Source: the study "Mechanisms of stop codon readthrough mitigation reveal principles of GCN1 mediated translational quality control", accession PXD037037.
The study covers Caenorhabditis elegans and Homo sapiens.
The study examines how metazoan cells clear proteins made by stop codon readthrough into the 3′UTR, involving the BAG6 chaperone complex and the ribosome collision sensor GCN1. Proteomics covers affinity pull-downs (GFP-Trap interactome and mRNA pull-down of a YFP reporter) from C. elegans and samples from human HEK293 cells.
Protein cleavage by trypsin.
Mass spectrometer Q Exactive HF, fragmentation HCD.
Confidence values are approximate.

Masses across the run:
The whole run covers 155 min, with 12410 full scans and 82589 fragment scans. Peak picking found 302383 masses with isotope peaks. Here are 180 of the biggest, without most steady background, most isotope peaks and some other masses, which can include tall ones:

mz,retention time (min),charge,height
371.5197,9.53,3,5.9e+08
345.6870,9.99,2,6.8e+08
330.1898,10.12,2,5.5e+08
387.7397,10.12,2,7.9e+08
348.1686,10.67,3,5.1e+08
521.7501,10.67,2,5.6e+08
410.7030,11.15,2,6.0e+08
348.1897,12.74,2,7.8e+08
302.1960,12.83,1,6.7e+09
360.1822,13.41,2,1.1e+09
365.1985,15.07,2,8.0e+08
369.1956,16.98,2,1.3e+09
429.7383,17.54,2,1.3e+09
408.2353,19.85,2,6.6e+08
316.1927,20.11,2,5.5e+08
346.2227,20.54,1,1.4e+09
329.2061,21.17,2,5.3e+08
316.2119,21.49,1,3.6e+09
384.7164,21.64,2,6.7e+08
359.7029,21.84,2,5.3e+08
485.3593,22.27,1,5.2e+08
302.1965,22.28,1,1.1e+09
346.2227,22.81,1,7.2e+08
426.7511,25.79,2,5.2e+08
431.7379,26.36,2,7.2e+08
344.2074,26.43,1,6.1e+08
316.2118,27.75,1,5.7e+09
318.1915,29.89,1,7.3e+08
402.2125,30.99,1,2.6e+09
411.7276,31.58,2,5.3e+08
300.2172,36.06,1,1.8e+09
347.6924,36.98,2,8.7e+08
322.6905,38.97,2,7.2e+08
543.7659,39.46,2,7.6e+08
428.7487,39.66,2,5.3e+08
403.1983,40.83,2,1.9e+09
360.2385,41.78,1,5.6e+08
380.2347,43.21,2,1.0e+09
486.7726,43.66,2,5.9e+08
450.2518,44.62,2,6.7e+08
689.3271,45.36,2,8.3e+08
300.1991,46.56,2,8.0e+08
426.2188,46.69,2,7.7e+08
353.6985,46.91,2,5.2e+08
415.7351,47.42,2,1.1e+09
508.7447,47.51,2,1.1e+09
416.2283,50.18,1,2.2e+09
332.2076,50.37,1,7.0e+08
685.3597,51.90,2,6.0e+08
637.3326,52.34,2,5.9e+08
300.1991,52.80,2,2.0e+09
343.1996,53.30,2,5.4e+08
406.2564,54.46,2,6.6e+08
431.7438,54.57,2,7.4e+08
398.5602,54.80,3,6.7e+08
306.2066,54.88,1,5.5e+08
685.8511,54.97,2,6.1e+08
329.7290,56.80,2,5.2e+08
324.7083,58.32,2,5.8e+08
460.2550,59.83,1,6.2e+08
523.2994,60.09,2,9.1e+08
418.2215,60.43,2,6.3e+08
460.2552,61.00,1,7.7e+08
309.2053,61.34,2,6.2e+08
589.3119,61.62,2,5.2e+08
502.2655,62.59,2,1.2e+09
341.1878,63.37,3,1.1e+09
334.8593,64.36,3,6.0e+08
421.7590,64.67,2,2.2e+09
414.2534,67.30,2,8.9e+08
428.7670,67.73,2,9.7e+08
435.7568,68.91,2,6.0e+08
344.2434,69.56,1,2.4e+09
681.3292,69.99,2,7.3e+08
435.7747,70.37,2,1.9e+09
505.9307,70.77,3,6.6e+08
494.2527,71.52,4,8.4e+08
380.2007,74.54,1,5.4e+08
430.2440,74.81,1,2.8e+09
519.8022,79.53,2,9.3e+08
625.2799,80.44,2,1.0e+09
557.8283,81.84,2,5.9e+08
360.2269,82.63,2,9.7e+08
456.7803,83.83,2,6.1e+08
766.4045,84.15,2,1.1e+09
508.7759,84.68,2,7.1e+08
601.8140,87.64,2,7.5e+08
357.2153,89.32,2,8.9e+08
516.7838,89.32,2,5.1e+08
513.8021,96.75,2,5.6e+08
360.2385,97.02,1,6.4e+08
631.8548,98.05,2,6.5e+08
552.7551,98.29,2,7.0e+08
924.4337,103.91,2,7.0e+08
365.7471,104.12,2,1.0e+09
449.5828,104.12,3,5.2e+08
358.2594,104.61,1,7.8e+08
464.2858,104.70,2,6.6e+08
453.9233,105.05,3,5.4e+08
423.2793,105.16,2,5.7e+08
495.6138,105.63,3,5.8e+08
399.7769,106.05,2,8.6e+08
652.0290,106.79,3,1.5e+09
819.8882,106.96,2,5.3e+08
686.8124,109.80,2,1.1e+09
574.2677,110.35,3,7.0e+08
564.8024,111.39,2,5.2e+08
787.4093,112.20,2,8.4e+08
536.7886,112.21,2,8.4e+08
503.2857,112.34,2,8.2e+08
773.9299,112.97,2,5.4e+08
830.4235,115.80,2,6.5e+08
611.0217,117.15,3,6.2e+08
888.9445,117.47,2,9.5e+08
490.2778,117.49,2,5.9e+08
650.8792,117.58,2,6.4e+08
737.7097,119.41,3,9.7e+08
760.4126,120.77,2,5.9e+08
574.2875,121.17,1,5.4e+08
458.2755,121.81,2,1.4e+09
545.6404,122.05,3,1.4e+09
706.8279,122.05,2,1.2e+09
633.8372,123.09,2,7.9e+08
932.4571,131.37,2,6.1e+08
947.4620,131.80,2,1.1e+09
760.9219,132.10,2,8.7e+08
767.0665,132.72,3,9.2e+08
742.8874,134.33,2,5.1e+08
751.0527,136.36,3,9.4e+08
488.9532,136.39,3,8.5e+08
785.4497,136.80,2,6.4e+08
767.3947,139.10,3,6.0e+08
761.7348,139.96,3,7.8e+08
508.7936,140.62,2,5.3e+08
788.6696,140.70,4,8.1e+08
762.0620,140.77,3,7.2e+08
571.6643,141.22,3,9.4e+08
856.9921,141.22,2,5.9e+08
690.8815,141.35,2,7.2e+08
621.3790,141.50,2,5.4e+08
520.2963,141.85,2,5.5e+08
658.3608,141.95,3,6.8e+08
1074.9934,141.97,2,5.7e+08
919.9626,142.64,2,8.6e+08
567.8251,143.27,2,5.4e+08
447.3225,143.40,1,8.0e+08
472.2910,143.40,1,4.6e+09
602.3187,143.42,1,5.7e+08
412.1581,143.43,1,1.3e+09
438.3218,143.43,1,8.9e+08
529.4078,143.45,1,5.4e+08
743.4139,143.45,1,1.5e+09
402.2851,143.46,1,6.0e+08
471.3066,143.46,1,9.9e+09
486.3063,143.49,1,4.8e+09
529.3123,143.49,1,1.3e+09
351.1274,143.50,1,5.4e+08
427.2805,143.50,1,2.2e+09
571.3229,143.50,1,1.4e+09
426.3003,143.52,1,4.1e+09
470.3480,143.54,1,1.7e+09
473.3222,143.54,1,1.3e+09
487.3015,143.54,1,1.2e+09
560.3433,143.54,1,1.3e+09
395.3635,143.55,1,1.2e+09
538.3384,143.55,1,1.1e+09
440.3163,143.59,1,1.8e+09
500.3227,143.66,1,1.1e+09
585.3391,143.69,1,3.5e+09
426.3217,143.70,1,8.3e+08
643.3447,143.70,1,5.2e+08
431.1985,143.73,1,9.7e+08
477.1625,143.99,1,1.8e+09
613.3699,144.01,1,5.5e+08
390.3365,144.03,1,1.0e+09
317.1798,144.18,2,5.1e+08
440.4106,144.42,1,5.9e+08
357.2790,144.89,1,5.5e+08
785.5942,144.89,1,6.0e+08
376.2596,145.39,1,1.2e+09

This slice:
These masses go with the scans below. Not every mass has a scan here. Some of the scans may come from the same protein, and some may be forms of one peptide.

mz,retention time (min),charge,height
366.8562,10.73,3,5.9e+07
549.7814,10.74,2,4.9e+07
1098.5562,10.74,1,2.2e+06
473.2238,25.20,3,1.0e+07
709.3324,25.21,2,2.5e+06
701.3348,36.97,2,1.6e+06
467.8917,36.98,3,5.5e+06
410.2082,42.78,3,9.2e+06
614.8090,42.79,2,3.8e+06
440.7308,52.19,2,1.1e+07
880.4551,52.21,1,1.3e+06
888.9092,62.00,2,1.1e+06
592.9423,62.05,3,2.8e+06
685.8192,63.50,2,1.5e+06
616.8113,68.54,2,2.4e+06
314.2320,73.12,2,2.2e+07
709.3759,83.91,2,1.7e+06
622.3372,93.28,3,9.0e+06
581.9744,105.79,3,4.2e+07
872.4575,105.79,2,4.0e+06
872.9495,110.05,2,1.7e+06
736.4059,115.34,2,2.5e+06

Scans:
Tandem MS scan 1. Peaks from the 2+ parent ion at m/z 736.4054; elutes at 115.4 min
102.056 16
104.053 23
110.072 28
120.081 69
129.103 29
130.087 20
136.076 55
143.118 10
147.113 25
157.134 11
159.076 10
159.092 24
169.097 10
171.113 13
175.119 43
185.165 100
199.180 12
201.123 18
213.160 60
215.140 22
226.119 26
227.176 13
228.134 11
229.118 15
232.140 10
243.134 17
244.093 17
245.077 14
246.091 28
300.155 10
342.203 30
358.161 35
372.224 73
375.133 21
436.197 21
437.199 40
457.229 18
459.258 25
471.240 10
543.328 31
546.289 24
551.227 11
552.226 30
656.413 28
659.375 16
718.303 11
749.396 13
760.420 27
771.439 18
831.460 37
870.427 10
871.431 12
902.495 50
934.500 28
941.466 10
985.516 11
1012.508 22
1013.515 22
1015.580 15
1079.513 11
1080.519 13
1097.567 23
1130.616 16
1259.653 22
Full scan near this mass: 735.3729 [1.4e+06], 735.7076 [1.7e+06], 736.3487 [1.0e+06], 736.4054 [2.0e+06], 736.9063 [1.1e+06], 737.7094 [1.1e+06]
Hits:
- VLEDLAATLSSPQK (firm)
From: Abnormal embryogenesis protein 30 (emb-30, P34441)
Assigned peaks: 102.056 is imm. E | 129.103 is y1-H2O | 130.087 is y1-NH3 | 147.113 is y1 | 185.165 is a2 | 213.160 is b2 | 300.155 is internal DLA | 342.203 is b3 | 358.161 is internal LED | 372.224 is y3 | 457.229 is b4 | 459.258 is y4 | 546.289 is y5 | 659.375 is y6 | 760.420 is y7 | 831.460 is y8 | 902.495 is y9 | 1015.580 is y10 | 1130.616 is y11 | 1259.653 is y12
Probably mixed in: MNEYYDLPTIGR, 2+, precursor 736.35. Ions: 175.119 is y1 | 232.140 is y2 | 246.091 is b2 | 375.133 is b3 | 543.328 is y5 | 656.413 is y6 | 771.439 is y7 | 934.500 is y8 | 1097.567 is y9

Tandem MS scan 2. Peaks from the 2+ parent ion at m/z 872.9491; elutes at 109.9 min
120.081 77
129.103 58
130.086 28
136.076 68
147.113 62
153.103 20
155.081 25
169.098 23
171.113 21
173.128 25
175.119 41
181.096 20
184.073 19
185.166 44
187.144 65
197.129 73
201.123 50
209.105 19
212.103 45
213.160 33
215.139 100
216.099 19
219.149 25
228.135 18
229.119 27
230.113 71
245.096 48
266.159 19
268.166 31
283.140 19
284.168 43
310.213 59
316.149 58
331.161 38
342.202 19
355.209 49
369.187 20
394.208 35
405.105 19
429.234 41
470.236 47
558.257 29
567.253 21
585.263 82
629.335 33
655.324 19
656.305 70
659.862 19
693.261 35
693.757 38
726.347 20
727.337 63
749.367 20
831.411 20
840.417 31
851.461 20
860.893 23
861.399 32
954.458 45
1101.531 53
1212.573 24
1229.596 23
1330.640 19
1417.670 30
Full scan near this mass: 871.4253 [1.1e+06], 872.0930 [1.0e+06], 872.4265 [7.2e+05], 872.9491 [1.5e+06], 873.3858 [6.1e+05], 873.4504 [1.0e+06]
Hits:
- LTLSTQFNLAAN[+0.9840]DAHK (firm)
From: Probable voltage-dependent anion-selective channel (vdac-1, Q21752)
Assigned peaks: 120.081 is imm. F | 129.103 is y1-H2O | 130.086 is y1-NH3 | 147.113 is y1 | 173.128 is internal LS-CO | 187.144 is a2 | 197.129 is b2-H2O | 201.123 is internal LS | 209.105 is internal AH | 212.103 is internal TQ-H2O | 215.139 is b2 | 228.135 is internal NL | 230.113 is internal TQ | 266.159 is y2-H2O | 284.168 is y2 | 310.213 is b3-H2O | 355.209 is y3 | 470.236 is y4 | 567.253 is y5-H2O | 585.263 is y5 | 656.305 is y6 | 727.337 is y7 | 840.417 is y8 | 954.458 is y9 | 1101.531 is y10 | 1212.573 is y11-NH3 | 1229.596 is y11 | 1330.640 is y12 | 1417.670 is y13

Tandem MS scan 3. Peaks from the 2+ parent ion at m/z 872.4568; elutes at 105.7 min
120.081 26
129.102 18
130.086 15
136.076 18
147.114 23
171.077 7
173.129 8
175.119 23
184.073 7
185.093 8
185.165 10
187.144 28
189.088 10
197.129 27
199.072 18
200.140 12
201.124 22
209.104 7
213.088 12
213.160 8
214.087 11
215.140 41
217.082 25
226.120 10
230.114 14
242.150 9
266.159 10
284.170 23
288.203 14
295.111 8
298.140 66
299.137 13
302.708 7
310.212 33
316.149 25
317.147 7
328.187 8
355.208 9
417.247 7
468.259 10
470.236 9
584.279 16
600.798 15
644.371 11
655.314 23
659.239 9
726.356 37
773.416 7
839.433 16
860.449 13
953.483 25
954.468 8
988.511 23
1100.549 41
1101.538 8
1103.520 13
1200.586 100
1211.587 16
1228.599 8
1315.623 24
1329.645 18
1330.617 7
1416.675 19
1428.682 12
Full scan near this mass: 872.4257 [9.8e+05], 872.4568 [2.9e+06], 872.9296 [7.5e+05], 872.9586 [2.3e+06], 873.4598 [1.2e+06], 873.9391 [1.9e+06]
Relative to scan 2, this peptide measures about 0.98 Da lighter. Shared peaks include scan 2's b2, y1, y2, y3 and y4. Moved by the same mass: that scan's y5 to 584.279, y6 to 655.314, y7 to 726.356, y8 to 839.433, y9 to 953.483.
Hits:
- LTLSTQFNLAANDAHK (firm)
From: Probable voltage-dependent anion-selective channel (vdac-1, Q21752)
Assigned peaks: 120.081 is imm. F | 129.102 is y1-H2O | 130.086 is y1-NH3 | 147.114 is y1 | 171.077 is internal ST-H2O | 173.129 is internal LS-CO | 187.144 is a2 | 189.088 is internal ST | 197.129 is b2-H2O | 201.124 is internal LS | 209.104 is internal AH | 215.140 is b2 | 230.114 is internal TQ | 266.159 is y2-H2O | 284.170 is y2 | 299.137 is internal STQ-H2O | 310.212 is b3-H2O | 317.147 is internal STQ | 355.208 is y3 | 470.236 is y4 | 584.279 is y5 | 644.371 is b6 | 655.314 is y6 | 726.356 is y7 | 773.416 is b7-H2O | 839.433 is y8 | 953.483 is y9 | 1100.549 is y10 | 1211.587 is y11-NH3 | 1228.599 is y11 | 1329.645 is y12 | 1416.675 is y13

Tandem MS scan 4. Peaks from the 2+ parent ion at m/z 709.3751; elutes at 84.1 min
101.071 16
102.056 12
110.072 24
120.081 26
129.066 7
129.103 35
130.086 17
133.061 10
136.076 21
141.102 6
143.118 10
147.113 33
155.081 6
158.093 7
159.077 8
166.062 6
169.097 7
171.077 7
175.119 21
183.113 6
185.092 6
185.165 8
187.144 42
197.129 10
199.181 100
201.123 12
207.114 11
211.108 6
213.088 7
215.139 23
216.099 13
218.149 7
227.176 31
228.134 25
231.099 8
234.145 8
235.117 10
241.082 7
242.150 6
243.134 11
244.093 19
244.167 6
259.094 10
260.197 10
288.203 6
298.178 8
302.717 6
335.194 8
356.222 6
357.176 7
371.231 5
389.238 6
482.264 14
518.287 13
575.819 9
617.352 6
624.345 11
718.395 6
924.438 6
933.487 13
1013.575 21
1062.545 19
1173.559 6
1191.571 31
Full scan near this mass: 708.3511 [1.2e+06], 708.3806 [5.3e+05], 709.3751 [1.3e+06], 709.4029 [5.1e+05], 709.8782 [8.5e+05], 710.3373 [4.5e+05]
Hits:
- LIEETNTVEELK (firm)
From: Protein npp-24 (npp-24, Q09372)
Assigned peaks: 102.056 is imm. E | 129.103 is y1-H2O | 130.086 is y1-NH3 | 147.113 is y1 | 199.181 is a2 | 227.176 is b2 | 260.197 is y2 | 356.222 is b3 | 371.231 is y3-H2O | 389.238 is y3 | 518.287 is y4 | 617.352 is y5 | 718.395 is y6 | 933.487 is y8 | 1062.545 is y9 | 1173.559 is y10-H2O | 1191.571 is y10

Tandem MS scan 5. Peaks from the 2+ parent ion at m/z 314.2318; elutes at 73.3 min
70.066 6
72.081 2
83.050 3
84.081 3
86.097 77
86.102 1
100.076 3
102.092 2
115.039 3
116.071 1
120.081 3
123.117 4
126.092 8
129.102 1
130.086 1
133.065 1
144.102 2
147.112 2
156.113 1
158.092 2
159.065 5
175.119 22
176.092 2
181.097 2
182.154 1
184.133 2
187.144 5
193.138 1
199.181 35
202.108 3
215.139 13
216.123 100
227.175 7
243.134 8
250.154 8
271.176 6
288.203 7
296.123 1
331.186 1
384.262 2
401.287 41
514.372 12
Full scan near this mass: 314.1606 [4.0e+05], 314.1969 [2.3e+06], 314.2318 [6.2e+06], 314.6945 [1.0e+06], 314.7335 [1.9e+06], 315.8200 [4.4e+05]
Hits: no reliable match

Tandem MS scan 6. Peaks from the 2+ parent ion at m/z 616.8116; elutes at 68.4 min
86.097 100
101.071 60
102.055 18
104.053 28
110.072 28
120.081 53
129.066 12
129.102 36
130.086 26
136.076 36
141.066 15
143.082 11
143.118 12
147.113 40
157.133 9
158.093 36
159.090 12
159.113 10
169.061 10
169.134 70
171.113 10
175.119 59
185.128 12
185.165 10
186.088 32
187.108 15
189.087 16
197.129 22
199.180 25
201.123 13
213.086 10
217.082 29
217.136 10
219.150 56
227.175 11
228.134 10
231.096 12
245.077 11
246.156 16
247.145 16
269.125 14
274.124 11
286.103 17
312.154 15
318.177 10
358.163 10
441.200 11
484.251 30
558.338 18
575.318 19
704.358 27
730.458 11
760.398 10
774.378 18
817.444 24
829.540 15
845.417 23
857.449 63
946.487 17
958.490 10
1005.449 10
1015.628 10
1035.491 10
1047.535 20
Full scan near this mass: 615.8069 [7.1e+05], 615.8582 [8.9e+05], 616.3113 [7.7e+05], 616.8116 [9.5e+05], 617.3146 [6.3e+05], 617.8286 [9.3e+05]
Hits:
- NATEIESLEAR (firm)
From: Protein npp-24 (npp-24, Q09372)
Assigned peaks: 86.097 is imm. L/I | 102.055 is imm. E | 158.093 is a2 | 169.061 is b2-NH3 | 175.119 is y1 | 186.088 is b2 | 246.156 is y2 | 269.125 is b3-H2O | 575.318 is y5 | 704.358 is y6 | 817.444 is y7 | 946.487 is y8 | 1047.535 is y9

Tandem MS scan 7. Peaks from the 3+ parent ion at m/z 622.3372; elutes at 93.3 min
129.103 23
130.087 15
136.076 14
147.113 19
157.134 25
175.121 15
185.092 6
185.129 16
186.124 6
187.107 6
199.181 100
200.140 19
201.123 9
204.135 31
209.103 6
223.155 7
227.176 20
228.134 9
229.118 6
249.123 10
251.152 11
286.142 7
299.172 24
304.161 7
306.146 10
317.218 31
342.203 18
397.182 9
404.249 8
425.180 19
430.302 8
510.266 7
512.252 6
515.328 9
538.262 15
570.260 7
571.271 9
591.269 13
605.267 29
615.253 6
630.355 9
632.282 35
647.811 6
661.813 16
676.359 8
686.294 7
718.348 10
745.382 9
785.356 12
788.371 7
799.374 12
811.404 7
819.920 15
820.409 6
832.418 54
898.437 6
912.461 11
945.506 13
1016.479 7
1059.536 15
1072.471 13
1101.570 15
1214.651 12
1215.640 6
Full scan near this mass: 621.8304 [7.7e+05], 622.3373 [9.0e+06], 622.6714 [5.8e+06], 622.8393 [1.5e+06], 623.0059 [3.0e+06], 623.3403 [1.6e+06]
Hits:
- LIDTAHLYQNEHIIGK (firm)
From: NADP-dependent oxidoreductase domain-containing protein (exc-15, Q22352)
Assigned peaks: 129.103 is y1-H2O | 130.087 is y1-NH3 | 136.076 is imm. Y | 147.113 is y1 | 186.124 is y2-H2O | 187.107 is y2-NH3 | 199.181 is a2 | 204.135 is y2 | 227.176 is b2 | 317.218 is y3 | 342.203 is b3 | 425.180 is internal DTAH | 430.302 is y4 | 676.359 is y11++ | 718.348 is b12++ | 811.404 is y14-NH3++ | 819.920 is y14++ | 1101.570 is y9 | 1214.651 is y10

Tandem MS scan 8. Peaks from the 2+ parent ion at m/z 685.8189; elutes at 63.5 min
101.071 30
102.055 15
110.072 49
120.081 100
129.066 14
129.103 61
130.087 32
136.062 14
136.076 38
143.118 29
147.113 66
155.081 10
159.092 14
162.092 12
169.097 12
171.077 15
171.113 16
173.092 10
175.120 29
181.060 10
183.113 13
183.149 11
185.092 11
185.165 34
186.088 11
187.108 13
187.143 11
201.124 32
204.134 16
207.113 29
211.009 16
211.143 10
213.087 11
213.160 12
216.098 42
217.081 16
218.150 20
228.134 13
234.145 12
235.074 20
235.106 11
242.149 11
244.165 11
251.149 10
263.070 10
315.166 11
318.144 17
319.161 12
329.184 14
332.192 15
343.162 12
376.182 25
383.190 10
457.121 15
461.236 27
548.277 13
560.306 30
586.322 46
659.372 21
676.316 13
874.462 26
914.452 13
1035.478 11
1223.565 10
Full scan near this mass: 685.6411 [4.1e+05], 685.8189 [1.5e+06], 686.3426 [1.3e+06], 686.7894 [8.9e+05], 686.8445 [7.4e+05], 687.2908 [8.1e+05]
Hits:
- FSTC[+57.0215]SQ[+0.9840]VVENAK (good)
From: PAN domain protein (noah-2, Q9XUE5)
Assigned peaks: 102.055 is imm. E | 120.081 is imm. F | 129.103 is y1-H2O | 130.087 is y1-NH3 | 147.113 is y1 | 201.124 is y2-NH3 | 207.113 is a2 | 218.150 is y2 | 235.106 is b2 | 315.166 is y3-NH3 | 318.144 is b3-H2O | 332.192 is y3 | 343.162 is internal VEN | 461.236 is y4 | 560.306 is y5 | 659.372 is y6 | 1035.478 is y9 | 1223.565 is y11

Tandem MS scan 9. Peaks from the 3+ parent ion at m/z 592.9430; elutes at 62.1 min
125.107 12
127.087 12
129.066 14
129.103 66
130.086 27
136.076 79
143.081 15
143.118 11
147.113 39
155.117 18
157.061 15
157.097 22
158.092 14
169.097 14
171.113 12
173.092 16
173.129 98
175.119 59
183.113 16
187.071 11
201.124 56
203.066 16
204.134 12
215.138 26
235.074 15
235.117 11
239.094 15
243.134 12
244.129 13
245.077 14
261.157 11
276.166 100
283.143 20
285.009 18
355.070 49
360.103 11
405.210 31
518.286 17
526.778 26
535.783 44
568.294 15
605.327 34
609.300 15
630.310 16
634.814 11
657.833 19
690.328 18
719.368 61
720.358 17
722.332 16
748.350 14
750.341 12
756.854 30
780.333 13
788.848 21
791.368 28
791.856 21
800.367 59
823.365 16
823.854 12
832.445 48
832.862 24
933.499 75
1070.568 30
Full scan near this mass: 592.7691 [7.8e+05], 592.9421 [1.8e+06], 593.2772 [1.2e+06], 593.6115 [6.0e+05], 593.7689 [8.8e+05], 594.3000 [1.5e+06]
Hits:
- LSDEDM[+15.9949]HTLNSIETR (firm)
From: NADP-dependent oxidoreductase domain-containing protein (exc-15, Q22352)
Assigned peaks: 158.092 is y1-NH3 | 173.129 is a2 | 175.119 is y1 | 183.113 is b2-H2O | 201.124 is b2 | 203.066 is internal SD | 215.138 is internal TL | 243.134 is internal IE | 245.077 is internal DE | 276.166 is y2 | 360.103 is internal DED | 405.210 is y3 | 526.778 is y9-H2O++ | 535.783 is y9++ | 605.327 is y5 | 609.300 is y10++ | 719.368 is y6 | 722.332 is y12-H2O++ | 756.854 is y13-CH4SO++ | 780.333 is y13-NH3++ | 788.848 is y13++ | 823.365 is y14-H2O++ | 823.854 is y14-NH3++ | 832.445 is y7 | 933.499 is y8 | 1070.568 is y9

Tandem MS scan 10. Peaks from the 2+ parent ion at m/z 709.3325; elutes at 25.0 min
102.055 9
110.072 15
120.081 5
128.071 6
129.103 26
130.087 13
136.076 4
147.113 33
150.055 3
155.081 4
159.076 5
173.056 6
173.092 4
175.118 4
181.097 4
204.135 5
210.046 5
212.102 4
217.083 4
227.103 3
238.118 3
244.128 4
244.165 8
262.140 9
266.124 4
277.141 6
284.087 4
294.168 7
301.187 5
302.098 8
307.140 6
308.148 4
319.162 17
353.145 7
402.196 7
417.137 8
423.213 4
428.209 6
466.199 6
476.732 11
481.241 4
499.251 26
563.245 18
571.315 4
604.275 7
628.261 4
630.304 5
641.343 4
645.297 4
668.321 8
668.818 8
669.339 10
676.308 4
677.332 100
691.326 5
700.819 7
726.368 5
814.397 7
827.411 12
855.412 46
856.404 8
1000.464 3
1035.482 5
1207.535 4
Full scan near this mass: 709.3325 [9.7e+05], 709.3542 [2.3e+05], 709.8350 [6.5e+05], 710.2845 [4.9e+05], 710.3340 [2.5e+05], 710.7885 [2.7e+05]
Hits:
- HREFVGEPM[+15.9949]GDK (firm)
From: Barrier-to-autointegration factor 1 (baf-1, Q03565)
Assigned peaks: 102.055 is imm. E | 110.072 is imm. H | 120.081 is imm. F | 129.103 is y1-H2O | 130.087 is y1-NH3 | 147.113 is y1 | 244.128 is y2-H2O | 262.140 is y2 | 277.141 is b2-NH3 | 294.168 is b2 | 319.162 is y3 | 402.196 is y4-CH4SO | 423.213 is b3 | 428.209 is b7++ | 466.199 is y4 | 476.732 is b8++ | 499.251 is y5-CH4SO | 563.245 is y5 | 669.339 is b5 | 677.332 is parent-CH4SO++ | 700.819 is parent-NH3++ | 726.368 is b6 | 827.411 is a7 | 855.412 is b7

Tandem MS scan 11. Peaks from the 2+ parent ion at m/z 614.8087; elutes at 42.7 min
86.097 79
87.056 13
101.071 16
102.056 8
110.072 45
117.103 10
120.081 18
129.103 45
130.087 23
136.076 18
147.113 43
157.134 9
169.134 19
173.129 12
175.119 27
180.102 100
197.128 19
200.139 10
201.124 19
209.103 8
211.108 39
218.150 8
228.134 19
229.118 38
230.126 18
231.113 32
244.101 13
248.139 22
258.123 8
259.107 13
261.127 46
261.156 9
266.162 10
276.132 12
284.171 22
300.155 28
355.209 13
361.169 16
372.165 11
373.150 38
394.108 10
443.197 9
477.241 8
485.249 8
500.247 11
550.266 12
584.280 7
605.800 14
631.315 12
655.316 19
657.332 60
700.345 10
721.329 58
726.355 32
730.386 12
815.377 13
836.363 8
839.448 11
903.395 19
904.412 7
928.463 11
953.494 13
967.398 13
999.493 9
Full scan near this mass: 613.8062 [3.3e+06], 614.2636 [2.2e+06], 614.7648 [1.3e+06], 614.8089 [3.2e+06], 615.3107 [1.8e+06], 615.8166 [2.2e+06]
Relative to scan 3, the neutral mass is about 515.30 Da lighter. The peaks in common include that scan's y1, y2, y3, y5, y6, y7, y8 and y9.
Hits:
- QFNLAANDAHK (firm)
From: Probable voltage-dependent anion-selective channel (vdac-1, Q21752)
Assigned peaks: 86.097 is imm. L/I | 87.056 is imm. N | 101.071 is a1 | 110.072 is imm. H | 120.081 is imm. F | 129.103 is y1-H2O | 130.087 is y1-NH3 | 147.113 is y1 | 248.139 is a2 | 258.123 is b2-H2O | 259.107 is b2-NH3 | 266.162 is y2-H2O | 276.132 is b2 | 284.171 is y2 | 355.209 is y3 | 372.165 is b3-H2O | 373.150 is b3-NH3 | 477.241 is y9++ | 485.249 is b4-H2O | 584.280 is y5 | 605.800 is parent-H2O++ | 655.316 is y6 | 726.355 is y7 | 839.448 is y8 | 953.494 is y9

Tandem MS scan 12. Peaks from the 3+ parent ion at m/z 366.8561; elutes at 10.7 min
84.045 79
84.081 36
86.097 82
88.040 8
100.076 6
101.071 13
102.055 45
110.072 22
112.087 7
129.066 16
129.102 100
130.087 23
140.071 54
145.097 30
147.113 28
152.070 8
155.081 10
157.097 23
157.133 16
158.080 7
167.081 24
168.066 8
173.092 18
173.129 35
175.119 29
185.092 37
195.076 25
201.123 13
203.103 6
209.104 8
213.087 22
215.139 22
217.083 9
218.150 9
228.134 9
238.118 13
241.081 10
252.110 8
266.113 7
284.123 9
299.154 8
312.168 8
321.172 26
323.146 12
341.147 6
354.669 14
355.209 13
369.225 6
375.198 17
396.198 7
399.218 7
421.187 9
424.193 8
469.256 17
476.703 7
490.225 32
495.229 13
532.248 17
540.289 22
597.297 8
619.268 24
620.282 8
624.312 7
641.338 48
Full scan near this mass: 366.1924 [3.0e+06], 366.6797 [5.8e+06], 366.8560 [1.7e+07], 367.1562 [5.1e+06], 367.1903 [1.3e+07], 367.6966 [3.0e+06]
Hits:
- ETAGVTANHAK (firm)
From: Barrier-to-autointegration factor 1 (baf-1, Q03565)
Assigned peaks: 84.045 is imm. E-H2O | 84.081 is imm. K-NH3 | 102.055 is a1 | 110.072 is imm. H | 129.102 is y1-H2O | 130.087 is y1-NH3 | 147.113 is y1 | 201.123 is y2-NH3 | 203.103 is a2 | 213.087 is b2-H2O | 218.150 is y2 | 228.134 is internal AGV | 284.123 is b3-H2O | 312.168 is y6-H2O++ | 321.172 is y6++ | 323.146 is internal ANH | 341.147 is b4-H2O | 355.209 is y3 | 399.218 is y8++ | 424.193 is internal TANH | 469.256 is y4 | 540.289 is y5 | 624.312 is y6-NH3 | 641.338 is y6

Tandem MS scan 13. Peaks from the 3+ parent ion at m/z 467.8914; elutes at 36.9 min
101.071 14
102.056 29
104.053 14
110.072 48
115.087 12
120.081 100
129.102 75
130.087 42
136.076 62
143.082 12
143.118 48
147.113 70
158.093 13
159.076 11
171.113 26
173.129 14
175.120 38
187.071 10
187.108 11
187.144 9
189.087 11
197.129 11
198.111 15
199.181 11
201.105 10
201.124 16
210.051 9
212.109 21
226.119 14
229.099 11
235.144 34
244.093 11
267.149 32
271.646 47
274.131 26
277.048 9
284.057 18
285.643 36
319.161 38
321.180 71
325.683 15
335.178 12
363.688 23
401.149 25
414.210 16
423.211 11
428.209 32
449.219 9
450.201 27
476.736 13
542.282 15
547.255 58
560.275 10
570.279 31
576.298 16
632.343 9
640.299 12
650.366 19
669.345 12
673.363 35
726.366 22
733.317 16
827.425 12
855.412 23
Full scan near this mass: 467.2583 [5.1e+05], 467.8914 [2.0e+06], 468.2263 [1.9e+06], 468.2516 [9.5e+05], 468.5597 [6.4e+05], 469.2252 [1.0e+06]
Relative to scan 10, the neutral mass is about 16.00 Da lighter. The peaks in common include that scan's b3, b5, b6, b7, b7++, b8++, y1 and y3. Moved by the same mass: scan 10's y4 to 450.201, y5 to 547.255.
Hits:
- HREFVGEPMGDK (firm)
From: Barrier-to-autointegration factor 1 (baf-1, Q03565)
Assigned peaks: 102.056 is imm. E | 104.053 is imm. M | 110.072 is imm. H | 120.081 is imm. F | 129.102 is y1-H2O | 130.087 is y1-NH3 | 147.113 is y1 | 159.076 is internal GE-CO | 187.071 is internal GE | 201.105 is internal PM-CO | 212.109 is b3++ | 229.099 is internal PM | 274.131 is y5++ | 285.643 is b4++ | 319.161 is y3 | 335.178 is b5++ | 363.688 is b6++ | 401.149 is internal PMGD | 423.211 is b3 | 428.209 is b7++ | 450.201 is y4 | 476.736 is b8++ | 542.282 is a4 | 547.255 is y5 | 570.279 is b4 | 669.345 is b5 | 726.366 is b6 | 733.317 is y7 | 855.412 is b7

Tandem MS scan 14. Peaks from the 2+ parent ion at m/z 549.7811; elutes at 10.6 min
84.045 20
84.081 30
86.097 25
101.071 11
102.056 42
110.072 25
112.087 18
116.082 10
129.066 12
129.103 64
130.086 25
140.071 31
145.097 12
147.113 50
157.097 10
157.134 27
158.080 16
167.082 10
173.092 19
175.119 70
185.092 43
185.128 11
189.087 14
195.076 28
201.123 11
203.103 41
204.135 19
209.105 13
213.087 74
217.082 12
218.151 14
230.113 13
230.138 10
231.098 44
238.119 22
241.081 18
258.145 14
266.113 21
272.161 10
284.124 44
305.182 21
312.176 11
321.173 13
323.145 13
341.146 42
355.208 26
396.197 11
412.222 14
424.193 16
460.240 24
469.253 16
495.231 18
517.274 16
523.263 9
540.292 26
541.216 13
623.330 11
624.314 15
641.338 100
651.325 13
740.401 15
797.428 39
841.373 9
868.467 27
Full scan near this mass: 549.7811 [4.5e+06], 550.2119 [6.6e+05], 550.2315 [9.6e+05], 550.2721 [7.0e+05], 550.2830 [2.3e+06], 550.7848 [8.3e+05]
The same neutral mass as scan 12, at another charge and at about the same time. The peaks in common include scan 12's y1, y2, y3, y4, y5, y6 and y6++.
Hits:
- ETAGVTANHAK (firm)
From: Barrier-to-autointegration factor 1 (baf-1, Q03565)
Assigned peaks: 84.045 is imm. E-H2O | 84.081 is imm. K-NH3 | 101.071 is internal AG-CO | 102.056 is a1 | 110.072 is imm. H | 129.066 is internal AG | 129.103 is y1-H2O | 130.086 is y1-NH3 | 145.097 is internal TA-CO | 147.113 is y1 | 157.097 is internal GV | 173.092 is internal TA | 201.123 is y2-NH3 | 203.103 is a2 | 209.105 is internal HA | 213.087 is b2-H2O | 218.151 is y2 | 230.113 is internal TAG | 231.098 is b2 | 258.145 is internal GVT | 272.161 is internal VTA | 284.124 is b3-H2O | 321.173 is y6++ | 323.145 is internal ANH | 341.146 is b4-H2O | 355.208 is y3 | 424.193 is internal TANH | 469.253 is y4 | 523.263 is y5-NH3 | 540.292 is y5 | 623.330 is y6-H2O | 624.314 is y6-NH3 | 641.338 is y6 | 740.401 is y7 | 797.428 is y8 | 868.467 is y9

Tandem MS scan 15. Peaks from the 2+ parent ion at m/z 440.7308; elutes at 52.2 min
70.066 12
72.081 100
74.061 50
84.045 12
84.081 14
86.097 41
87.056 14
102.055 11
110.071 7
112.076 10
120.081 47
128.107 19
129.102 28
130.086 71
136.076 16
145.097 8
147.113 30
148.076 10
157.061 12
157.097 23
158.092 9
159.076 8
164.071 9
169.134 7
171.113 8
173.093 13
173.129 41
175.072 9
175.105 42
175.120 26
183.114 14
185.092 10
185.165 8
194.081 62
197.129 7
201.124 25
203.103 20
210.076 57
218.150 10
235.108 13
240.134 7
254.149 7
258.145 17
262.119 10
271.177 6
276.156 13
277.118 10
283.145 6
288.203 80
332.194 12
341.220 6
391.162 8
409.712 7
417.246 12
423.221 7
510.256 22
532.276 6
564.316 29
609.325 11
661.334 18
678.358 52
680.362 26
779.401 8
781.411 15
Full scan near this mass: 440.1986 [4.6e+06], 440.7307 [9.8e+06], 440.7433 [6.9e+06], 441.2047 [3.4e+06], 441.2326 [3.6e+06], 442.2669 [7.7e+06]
Hits:
- TTNFEIR (firm)
From: PAN domain protein (noah-2, Q9XUE5)
Assigned peaks: 74.061 is a1 | 84.045 is imm. E-H2O | 86.097 is imm. L/I | 87.056 is imm. N | 102.055 is imm. E | 120.081 is imm. F | 158.092 is y1-NH3 | 175.120 is y1 | 185.092 is b2-H2O | 203.103 is b2 | 271.177 is y2-NH3 | 288.203 is y2 | 391.162 is internal NFE | 417.246 is y3 | 564.316 is y4 | 661.334 is y5-NH3 | 678.358 is y5 | 779.401 is y6

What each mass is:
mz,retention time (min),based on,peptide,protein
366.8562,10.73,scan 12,ETAGVTANHAK,baf-1
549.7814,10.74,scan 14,ETAGVTANHAK,baf-1
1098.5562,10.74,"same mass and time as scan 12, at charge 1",ETAGVTANHAK,baf-1
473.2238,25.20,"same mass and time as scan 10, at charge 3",HREFVGEPM[+15.9949]GDK,baf-1
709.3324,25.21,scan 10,HREFVGEPM[+15.9949]GDK,baf-1
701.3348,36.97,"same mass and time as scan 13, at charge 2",HREFVGEPMGDK,baf-1
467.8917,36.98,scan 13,HREFVGEPMGDK,baf-1
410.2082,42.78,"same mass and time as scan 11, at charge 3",QFNLAANDAHK,vdac-1
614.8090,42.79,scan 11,QFNLAANDAHK,vdac-1
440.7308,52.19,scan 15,TTNFEIR,noah-2
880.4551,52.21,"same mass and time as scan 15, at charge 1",TTNFEIR,noah-2
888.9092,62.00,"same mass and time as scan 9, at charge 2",LSDEDM[+15.9949]HTLNSIETR,exc-15
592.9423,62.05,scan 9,LSDEDM[+15.9949]HTLNSIETR,exc-15
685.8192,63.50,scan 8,FSTC[+57.0215]SQ[+0.9840]VVENAK,noah-2
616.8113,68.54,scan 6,NATEIESLEAR,npp-24
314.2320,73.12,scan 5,unknown,-
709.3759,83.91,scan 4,LIEETNTVEELK,npp-24
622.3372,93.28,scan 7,LIDTAHLYQNEHIIGK,exc-15
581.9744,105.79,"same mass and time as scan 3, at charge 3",LTLSTQFNLAANDAHK,vdac-1
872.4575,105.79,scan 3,LTLSTQFNLAANDAHK,vdac-1
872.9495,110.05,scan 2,LTLSTQFNLAAN[+0.9840]DAHK,vdac-1
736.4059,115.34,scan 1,VLEDLAATLSSPQK,emb-30

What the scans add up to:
- Scans 2, 3 and 11: 2 peptides of Probable voltage-dependent anion-selective channel (vdac-1, Q21752). These scans cover residues 257-272 of its 283 residues.
- Scans 4 and 6: 2 peptides of Protein npp-24 (npp-24, Q09372). These scans cover residues 530-541 and 632-642 of its 655 residues.
- Scans 7 and 9: 2 peptides of NADP-dependent oxidoreductase domain-containing protein (exc-15, Q22352). These scans cover residues 44-59 and 286-300 of its 333 residues.
- Scans 8 and 15: 2 peptides of PAN domain protein (noah-2, Q9XUE5). These scans cover residues 223-229 and 417-428 of its 741 residues.
- Scans 10, 12, 13 and 14: 2 peptides of Barrier-to-autointegration factor 1 (baf-1, Q03565). These scans cover residues 7-18 and 65-75 of its 89 residues.